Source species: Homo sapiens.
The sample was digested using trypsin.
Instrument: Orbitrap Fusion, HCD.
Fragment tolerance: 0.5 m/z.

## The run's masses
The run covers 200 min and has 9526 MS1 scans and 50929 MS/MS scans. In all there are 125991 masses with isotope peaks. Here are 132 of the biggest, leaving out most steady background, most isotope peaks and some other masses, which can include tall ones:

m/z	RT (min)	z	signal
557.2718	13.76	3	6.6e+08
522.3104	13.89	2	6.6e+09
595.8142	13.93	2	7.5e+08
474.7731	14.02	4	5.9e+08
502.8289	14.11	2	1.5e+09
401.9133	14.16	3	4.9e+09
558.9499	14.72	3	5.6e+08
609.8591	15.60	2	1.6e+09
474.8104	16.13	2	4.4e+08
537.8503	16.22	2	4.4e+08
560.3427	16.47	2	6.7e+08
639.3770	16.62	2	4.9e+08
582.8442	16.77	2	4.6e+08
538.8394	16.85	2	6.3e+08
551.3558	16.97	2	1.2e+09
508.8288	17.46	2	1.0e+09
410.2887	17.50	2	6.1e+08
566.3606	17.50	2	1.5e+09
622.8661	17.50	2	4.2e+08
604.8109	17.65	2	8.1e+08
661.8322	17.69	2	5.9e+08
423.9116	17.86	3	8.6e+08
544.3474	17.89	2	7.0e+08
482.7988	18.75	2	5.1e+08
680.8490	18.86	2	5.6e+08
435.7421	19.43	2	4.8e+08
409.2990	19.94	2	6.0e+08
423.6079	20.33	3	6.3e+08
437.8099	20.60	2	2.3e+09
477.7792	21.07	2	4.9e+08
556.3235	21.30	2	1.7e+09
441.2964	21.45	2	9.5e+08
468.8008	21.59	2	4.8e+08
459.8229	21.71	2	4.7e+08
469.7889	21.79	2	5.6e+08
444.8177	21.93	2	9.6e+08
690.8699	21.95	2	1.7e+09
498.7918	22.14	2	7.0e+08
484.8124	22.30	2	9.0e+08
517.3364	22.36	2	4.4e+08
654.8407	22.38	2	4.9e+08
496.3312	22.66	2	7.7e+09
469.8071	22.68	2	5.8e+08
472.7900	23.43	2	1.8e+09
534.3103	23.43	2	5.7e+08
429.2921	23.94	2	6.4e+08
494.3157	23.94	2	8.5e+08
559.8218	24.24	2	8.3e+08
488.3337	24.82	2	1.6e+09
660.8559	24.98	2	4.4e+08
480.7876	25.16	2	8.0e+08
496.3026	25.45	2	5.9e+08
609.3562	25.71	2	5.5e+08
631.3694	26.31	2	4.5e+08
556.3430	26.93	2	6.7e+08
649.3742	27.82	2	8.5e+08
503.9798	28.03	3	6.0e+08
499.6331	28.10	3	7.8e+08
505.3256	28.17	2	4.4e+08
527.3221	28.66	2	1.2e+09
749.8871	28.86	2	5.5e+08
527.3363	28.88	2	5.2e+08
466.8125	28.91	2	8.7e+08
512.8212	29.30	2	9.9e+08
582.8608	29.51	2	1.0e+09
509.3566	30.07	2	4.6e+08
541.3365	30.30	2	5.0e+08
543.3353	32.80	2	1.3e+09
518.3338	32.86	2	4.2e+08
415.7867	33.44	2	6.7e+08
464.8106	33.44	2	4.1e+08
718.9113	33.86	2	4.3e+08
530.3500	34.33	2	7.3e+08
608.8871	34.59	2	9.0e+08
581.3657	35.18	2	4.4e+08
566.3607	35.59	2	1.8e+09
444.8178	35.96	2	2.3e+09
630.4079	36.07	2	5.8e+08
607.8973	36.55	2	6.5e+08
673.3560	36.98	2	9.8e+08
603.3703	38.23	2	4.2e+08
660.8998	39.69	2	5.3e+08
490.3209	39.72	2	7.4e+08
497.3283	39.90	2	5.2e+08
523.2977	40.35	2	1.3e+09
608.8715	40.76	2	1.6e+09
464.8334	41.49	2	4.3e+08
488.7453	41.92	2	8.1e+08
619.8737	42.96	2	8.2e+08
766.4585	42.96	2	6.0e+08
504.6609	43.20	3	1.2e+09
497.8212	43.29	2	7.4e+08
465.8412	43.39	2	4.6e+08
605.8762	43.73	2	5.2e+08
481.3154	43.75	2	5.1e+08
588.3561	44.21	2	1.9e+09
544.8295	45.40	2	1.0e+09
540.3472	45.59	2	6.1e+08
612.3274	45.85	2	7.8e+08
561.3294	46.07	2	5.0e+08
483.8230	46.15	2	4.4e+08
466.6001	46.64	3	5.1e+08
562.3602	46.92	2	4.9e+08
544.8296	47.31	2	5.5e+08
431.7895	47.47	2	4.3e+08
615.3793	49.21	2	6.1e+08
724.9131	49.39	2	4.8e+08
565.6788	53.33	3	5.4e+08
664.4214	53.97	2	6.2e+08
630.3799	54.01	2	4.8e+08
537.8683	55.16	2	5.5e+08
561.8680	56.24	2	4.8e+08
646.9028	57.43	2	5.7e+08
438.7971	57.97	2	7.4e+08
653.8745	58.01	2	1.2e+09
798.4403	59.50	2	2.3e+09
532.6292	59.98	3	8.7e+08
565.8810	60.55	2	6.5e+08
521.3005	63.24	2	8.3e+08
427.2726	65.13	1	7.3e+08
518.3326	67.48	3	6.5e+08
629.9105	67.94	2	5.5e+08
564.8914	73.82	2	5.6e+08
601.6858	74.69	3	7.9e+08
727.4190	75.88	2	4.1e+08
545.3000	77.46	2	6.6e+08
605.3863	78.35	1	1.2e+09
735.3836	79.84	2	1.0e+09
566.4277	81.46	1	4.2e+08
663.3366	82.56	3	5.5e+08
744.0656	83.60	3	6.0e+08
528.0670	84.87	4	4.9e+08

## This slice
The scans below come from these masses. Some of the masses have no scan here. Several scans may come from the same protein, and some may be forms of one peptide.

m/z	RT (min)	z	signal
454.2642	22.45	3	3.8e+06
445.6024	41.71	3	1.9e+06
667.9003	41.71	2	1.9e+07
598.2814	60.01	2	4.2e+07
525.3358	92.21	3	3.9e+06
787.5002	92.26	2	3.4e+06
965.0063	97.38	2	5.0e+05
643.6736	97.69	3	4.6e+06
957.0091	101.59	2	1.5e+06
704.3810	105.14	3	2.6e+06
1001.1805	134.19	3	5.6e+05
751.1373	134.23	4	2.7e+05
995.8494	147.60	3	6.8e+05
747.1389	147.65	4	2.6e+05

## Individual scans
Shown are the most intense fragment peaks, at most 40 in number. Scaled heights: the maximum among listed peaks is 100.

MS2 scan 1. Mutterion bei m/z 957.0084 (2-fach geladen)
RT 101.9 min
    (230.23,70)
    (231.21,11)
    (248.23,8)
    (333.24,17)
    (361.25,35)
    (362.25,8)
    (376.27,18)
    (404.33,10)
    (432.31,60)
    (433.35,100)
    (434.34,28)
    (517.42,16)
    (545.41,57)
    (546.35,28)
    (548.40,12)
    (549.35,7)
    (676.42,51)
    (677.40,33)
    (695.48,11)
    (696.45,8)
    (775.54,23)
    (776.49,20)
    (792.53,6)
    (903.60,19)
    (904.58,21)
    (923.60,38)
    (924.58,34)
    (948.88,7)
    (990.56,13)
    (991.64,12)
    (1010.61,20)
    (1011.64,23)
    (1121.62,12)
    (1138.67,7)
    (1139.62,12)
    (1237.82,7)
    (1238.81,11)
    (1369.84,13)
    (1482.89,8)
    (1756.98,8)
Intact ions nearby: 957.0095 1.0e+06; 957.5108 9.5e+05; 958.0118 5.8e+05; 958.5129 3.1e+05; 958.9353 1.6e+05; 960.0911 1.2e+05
Peptide: (+229.16)-MAIMVQSPMFDGK(+229.16), probability 99%
Ions assigned: 333.24 [a1], 361.25 [b1], 362.25 [b1 isotope], 376.27 [y1], 404.33 [a2], 432.31 [b2], 433.35 [y2], 434.34 [y2 isotope], 517.42 [a3], 545.41 [b3], 548.40 [y3], 676.42 [b4], 695.48 [y4], 775.54 [b5], 903.60 [b6], 923.60 [y6], 948.88 [p-NH3 2+], 990.56 [b7], 1010.61 [y7], 1121.62 [y8-NH3], 1138.67 [y8], 1237.82 [y9]

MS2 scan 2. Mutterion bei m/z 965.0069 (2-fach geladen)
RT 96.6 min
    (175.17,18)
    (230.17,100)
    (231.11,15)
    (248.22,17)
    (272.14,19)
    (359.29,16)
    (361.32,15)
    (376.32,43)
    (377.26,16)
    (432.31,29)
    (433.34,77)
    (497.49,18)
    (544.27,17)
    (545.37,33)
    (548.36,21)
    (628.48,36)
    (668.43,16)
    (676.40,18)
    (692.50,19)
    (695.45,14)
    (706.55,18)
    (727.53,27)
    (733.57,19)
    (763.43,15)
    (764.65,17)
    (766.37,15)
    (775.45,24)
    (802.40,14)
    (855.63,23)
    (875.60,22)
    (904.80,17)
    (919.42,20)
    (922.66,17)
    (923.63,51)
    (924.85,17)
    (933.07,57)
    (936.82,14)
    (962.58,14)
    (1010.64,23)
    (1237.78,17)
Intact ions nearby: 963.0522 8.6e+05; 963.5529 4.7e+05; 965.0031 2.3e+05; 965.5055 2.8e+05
Relative to scan 1, the neutral mass is about 16.00 Da heavier. Recurring here: that scan's b3, y1, y2, y3, y4, y6, y7 and y9. Shifted by that mass: scan 1's b4 to 692.50, b6 to 919.42.
Peptide: (+229.16)-MAIM(+15.99)VQSPMFDGK(+229.16), probability 98%
Ions assigned: 359.29 [y1-NH3], 361.32 [b1], 376.32 [y1], 377.26 [y1 isotope], 432.31 [b2], 433.34 [y2], 545.37 [b3], 548.36 [y3], 692.50 [b4], 695.45 [y4], 763.43 [a5], 919.42 [b6], 923.63 [y6], 1010.64 [y7], 1237.78 [y9]

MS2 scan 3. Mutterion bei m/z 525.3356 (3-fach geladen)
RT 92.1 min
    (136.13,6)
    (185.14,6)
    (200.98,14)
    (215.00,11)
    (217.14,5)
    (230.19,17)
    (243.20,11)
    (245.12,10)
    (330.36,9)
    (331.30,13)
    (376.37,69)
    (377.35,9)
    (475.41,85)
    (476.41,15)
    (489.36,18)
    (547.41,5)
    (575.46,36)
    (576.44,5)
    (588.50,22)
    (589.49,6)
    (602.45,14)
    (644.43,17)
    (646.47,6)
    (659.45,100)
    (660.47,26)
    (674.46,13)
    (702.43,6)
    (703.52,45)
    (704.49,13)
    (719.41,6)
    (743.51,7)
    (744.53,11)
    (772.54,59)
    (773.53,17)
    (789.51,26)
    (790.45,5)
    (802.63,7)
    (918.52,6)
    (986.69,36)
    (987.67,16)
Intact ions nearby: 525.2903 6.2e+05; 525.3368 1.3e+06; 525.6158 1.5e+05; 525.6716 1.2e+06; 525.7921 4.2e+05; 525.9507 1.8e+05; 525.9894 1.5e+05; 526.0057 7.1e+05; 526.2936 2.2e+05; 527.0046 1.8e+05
Peptide: (+229.16)-SATLGLVDIVK(+229.16), probability 99%
Ions assigned: 330.36 [b5 2+], 376.37 [y1], 377.35 [y1 isotope], 475.41 [y2], 476.41 [y2 isotope], 489.36 [b3], 588.50 [y3], 589.49 [y3 isotope], 602.45 [b4], 659.45 [b5], 660.47 [b5 isotope], 703.52 [y4], 704.49 [y4 isotope], 772.54 [b6], 773.53 [b6 isotope], 802.63 [y5], 986.69 [b8], 987.67 [b8 isotope]

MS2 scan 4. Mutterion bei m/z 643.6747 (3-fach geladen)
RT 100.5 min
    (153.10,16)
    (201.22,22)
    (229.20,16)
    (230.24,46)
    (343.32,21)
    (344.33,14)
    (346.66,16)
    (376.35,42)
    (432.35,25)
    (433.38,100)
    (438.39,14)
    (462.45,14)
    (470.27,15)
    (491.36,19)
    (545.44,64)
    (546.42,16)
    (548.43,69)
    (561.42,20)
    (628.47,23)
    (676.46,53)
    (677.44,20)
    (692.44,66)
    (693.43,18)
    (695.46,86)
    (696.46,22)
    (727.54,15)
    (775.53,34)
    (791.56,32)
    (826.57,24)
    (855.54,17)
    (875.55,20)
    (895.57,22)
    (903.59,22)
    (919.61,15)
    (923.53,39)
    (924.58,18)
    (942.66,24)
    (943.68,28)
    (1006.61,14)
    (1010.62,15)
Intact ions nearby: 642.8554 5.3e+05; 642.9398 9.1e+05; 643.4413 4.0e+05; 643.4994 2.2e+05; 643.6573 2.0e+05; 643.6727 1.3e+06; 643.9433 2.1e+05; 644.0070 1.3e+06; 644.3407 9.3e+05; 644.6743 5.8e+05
The same neutral mass as scan 2, at another charge, but 4 min later. The peaks in common include scan 2's b4, b6, y1, y2, y3, y4, y6 and y7.
Peptide: (+229.16)-MAIM(+15.99)VQSPMFDGK(+229.16), probability 95%
Ions assigned: 376.35 [y1], 432.35 [b2], 433.38 [y2], 462.45 [y6 2+], 545.44 [b3], 546.42 [b3 isotope], 548.43 [y3], 692.44 [b4], 693.43 [b4 isotope], 695.46 [y4], 696.46 [y4 isotope], 791.56 [b5], 826.57 [y5], 919.61 [b6], 923.53 [y6], 924.58 [y6 isotope], 1006.61 [b7], 1010.62 [y7]

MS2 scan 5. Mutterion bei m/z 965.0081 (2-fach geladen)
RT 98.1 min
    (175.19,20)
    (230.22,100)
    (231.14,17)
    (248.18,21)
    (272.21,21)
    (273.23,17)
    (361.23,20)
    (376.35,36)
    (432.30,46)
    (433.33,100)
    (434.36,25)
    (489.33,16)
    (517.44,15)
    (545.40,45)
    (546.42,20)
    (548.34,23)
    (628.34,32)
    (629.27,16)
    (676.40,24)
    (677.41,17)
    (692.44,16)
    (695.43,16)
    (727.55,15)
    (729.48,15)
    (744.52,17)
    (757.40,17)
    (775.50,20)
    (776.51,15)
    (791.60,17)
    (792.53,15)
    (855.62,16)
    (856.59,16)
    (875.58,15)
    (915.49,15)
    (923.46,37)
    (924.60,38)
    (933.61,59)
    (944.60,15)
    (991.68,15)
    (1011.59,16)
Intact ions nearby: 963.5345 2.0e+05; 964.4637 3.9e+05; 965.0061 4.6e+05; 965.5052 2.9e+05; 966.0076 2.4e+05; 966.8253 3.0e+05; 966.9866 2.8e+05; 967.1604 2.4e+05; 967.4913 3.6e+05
Same neutral mass as scan 4, in a different charge state, but 2 min earlier. Recurring here: that scan's b3, b4, b5, y1, y2, y3, y4 and y6.
Peptide: (+229.16)-MAIM(+15.99)VQSPMFDGK(+229.16), probability 90%; else (+229.16)-MAIMVQSPM(+15.99)FDGK(+229.16), probability 10%
Ions assigned, taking the likeliest candidate: 361.23 [b1], 376.35 [y1], 432.30 [b2], 433.33 [y2], 434.36 [y2 isotope], 517.44 [a3], 545.40 [b3], 546.42 [b3 isotope], 548.34 [y3], 692.44 [b4], 695.43 [y4], 791.60 [b5], 923.46 [y6]

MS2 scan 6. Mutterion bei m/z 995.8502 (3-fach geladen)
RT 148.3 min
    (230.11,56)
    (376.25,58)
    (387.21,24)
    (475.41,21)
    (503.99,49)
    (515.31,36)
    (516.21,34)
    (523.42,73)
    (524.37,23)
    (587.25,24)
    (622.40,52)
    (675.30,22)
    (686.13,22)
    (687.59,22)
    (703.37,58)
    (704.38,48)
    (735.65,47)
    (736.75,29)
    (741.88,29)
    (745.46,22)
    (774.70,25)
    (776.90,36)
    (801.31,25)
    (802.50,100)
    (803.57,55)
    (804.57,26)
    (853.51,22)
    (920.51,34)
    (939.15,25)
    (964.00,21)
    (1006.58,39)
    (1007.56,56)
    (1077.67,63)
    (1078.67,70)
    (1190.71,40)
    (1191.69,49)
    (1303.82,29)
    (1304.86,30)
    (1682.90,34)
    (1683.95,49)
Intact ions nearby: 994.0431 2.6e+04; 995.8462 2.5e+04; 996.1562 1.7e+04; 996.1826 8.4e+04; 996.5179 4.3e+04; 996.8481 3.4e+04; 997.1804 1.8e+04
Peptide: (+229.16)-VADGMVFGALLPC(+57.02)EEC(+57.02)SGQLVFK(+229.16), probability 99%
Ions assigned: 376.25 [y1], 475.41 [b7 2+], 503.99 [b8 2+], 515.31 [b3], 523.42 [y2], 524.37 [y2 isotope], 622.40 [y3], 703.37 [b5], 735.65 [y4], 736.75 [y4 isotope], 802.50 [b6], 803.57 [b6 isotope], 920.51 [y6], 1006.58 [b8], 1007.56 [y7], 1077.67 [b9], 1190.71 [b10], 1303.82 [b11], 1304.86 [b11 isotope], 1682.90 [y12]

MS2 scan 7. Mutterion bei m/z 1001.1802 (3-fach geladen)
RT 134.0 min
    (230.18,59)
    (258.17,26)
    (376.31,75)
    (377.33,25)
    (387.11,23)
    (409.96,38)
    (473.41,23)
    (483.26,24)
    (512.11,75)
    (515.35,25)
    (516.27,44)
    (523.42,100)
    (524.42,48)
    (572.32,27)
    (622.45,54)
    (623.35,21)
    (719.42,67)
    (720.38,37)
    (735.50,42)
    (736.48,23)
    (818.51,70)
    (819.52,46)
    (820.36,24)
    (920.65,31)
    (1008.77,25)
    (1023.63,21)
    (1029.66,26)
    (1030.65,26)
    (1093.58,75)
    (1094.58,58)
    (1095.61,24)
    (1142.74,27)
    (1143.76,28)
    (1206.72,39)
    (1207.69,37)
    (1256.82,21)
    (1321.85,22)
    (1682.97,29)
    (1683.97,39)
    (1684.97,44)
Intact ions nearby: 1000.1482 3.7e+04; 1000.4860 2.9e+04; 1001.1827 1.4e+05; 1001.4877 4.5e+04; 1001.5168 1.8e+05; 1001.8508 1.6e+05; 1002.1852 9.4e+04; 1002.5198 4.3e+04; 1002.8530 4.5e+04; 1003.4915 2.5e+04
Relative to scan 6, this peptide measures about 15.99 Da heavier. Recurring here: scan 6's b3, y1, y2, y3, y4, y6 and y12. Moved by the same mass, divided by the ion's charge: scan 6's b5 to 719.42, b6 to 818.51, b7 2+ to 483.26, b9 to 1093.58, b10 to 1206.72.
Peptide: (+229.16)-VADGM(+15.99)VFGALLPC(+57.02)EEC(+57.02)SGQLVFK(+229.16), probability 99%
Ions assigned: 258.17 [b3 2+], 376.31 [y1], 377.33 [y1 isotope], 409.96 [b6 2+], 483.26 [b7 2+], 515.35 [b3], 523.42 [y2], 572.32 [b4], 622.45 [y3], 623.35 [y3 isotope], 719.42 [b5], 720.38 [b5 isotope], 735.50 [y4], 736.48 [y4 isotope], 818.51 [b6], 819.52 [b6 isotope], 920.65 [y6], 1093.58 [b9], 1094.58 [b9 isotope], 1206.72 [b10], 1207.69 [b10 isotope], 1682.97 [y12]

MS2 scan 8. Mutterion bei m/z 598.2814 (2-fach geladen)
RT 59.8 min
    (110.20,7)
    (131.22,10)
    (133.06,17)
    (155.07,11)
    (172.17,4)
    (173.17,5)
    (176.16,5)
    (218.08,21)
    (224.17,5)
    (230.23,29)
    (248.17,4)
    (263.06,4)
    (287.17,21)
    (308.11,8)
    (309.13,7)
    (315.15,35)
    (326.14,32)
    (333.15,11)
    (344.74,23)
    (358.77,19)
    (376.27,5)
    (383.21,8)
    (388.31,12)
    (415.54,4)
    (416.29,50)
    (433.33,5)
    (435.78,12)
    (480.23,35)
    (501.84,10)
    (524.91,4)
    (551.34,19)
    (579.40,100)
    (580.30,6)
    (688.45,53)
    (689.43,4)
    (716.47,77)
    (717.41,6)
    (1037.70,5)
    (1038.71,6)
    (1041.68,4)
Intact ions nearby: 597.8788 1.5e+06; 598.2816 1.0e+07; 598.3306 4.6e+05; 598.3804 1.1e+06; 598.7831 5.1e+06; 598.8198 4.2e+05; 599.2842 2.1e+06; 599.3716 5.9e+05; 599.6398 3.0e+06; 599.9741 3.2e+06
Peptide: (+229.16)-WYHPGC(+57.02)F, probability 98%
Ions assigned: 110.20 [immonium H], 308.11 [y2-H2O], 326.14 [y2], 383.21 [y3], 388.31 [a1], 416.29 [b1], 435.78 [b5 2+], 480.23 [y4], 551.34 [a2], 579.40 [b2], 580.30 [b2 isotope], 688.45 [a3], 716.47 [b3], 717.41 [b3 isotope]

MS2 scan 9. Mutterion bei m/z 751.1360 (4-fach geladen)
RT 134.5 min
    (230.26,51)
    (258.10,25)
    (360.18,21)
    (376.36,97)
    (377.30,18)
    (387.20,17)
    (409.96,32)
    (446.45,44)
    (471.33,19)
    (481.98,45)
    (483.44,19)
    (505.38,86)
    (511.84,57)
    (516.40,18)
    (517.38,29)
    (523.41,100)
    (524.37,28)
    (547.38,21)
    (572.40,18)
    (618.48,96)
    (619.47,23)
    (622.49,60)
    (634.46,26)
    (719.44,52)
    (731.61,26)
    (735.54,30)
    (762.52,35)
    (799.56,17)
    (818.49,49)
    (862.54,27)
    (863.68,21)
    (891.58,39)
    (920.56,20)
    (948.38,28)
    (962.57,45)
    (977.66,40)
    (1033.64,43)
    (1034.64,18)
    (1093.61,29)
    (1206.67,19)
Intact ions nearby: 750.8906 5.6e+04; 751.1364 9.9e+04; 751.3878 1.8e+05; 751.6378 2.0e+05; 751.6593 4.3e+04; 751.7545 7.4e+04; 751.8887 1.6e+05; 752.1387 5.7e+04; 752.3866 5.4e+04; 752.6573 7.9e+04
The same neutral mass as scan 7, in a different charge state. The peaks in common include scan 7's b7 2+, b9, b10, y1, y2, y3, y4 and y6.
Peptide: (+229.16)-VADGM(+15.99)VFGALLPC(+57.02)EEC(+57.02)SGQLVFK(+229.16), probability 99%
Ions assigned: 376.36 [y1], 377.30 [y1 isotope], 409.96 [b6 2+], 483.44 [b7 2+], 505.38 [y2-H2O], 523.41 [y2], 524.37 [y2 isotope], 547.38 [b9 2+], 572.40 [b4], 622.49 [y3], 719.44 [b5], 735.54 [y4], 818.49 [b6], 920.56 [y6], 1093.61 [b9], 1206.67 [b10]

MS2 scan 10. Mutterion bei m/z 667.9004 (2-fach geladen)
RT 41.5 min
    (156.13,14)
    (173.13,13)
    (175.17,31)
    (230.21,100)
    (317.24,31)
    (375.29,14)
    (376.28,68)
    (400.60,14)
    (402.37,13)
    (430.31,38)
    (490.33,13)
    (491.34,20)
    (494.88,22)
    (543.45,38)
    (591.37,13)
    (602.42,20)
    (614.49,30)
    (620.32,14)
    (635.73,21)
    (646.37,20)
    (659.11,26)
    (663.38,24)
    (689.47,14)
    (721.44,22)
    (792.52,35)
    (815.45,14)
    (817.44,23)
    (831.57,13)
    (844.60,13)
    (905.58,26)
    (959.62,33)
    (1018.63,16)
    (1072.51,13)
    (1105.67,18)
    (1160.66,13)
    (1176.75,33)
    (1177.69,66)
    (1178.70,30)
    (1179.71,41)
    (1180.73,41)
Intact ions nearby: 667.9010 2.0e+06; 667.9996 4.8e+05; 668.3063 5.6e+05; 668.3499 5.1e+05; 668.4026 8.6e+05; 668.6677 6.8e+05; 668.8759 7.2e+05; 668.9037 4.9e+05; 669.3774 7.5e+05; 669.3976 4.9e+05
Peptide: (+229.16)-SLLATEDK(+229.16), probability 99%
Ions assigned: 317.24 [b1], 376.28 [y1], 402.37 [a2], 430.31 [b2], 491.34 [y2], 543.45 [b3], 602.42 [y3-H2O], 614.49 [b4], 620.32 [y3], 659.11 [p-H2O 2+], 721.44 [y4], 792.52 [y5], 844.60 [b6], 905.58 [y6], 959.62 [b7], 1018.63 [y7]

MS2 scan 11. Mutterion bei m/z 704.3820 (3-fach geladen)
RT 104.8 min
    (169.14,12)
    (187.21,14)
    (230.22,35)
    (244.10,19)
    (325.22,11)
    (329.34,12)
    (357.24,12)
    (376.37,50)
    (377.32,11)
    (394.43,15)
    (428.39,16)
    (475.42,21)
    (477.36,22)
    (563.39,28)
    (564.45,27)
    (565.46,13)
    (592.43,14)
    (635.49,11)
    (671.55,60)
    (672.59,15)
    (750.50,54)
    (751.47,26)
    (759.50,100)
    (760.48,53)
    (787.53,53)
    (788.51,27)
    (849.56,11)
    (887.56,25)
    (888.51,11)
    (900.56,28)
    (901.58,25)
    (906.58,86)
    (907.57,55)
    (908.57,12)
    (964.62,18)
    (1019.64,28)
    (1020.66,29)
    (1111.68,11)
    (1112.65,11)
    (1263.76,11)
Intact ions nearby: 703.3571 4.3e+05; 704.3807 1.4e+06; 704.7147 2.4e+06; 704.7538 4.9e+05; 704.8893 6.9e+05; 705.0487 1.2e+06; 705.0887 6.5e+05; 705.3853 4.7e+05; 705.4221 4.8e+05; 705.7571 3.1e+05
Peptide: (+229.16)-VVSEDFLQDVS(+27.99)ASTK(+229.16), probability 70%; else (+229.16)-VVSEDFLQDVSAS(+27.99)TK(+229.16), probability 15%
Ions assigned, taking the likeliest candidate: 329.34 [b1], 376.37 [y1], 377.32 [y1 isotope], 428.39 [b2], 477.36 [y2], 564.45 [y3], 565.46 [y3 isotope], 635.49 [y4], 750.50 [y5], 751.47 [y5 isotope], 759.50 [b5], 760.48 [b5 isotope], 849.56 [y6], 906.58 [b6], 907.57 [b6 isotope], 964.62 [y7], 1019.64 [b7]

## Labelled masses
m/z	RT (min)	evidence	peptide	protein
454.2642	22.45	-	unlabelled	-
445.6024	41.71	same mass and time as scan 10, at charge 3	(+229.16)-SLLATEDK(+229.16)	PARP1
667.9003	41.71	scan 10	(+229.16)-SLLATEDK(+229.16)	PARP1
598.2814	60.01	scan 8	(+229.16)-WYHPGC(+57.02)F	PARP1
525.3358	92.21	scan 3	(+229.16)-SATLGLVDIVK(+229.16)	PARP1
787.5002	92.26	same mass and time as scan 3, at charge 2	(+229.16)-SATLGLVDIVK(+229.16)	PARP1
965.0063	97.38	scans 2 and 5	(+229.16)-MAIM(+15.99)VQSPMFDGK(+229.16)	PARP1
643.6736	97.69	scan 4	(+229.16)-MAIM(+15.99)VQSPMFDGK(+229.16)	PARP1
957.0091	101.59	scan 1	(+229.16)-MAIMVQSPMFDGK(+229.16)	PARP1
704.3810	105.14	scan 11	(+229.16)-VVSEDFLQDVS(+27.99)ASTK(+229.16) (site uncertain)	PARP1
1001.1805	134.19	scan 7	(+229.16)-VADGM(+15.99)VFGALLPC(+57.02)EEC(+57.02)SGQLVFK(+229.16)	PARP1
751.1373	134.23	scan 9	(+229.16)-VADGM(+15.99)VFGALLPC(+57.02)EEC(+57.02)SGQLVFK(+229.16)	PARP1
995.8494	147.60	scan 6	(+229.16)-VADGMVFGALLPC(+57.02)EEC(+57.02)SGQLVFK(+229.16)	PARP1
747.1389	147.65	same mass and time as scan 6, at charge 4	(+229.16)-VADGMVFGALLPC(+57.02)EEC(+57.02)SGQLVFK(+229.16)	PARP1

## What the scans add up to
- Scans 1, 2, 3, 4, 5, 6, 7, 8, 9, 10 and 11: 6 peptides of Poly [ADP-ribose] polymerase 1 (PARP1, P09874). These scans cover residues 35-47, 157-163, 185-192, 283-305, 453-467 and 554-564 of its 1014 residues.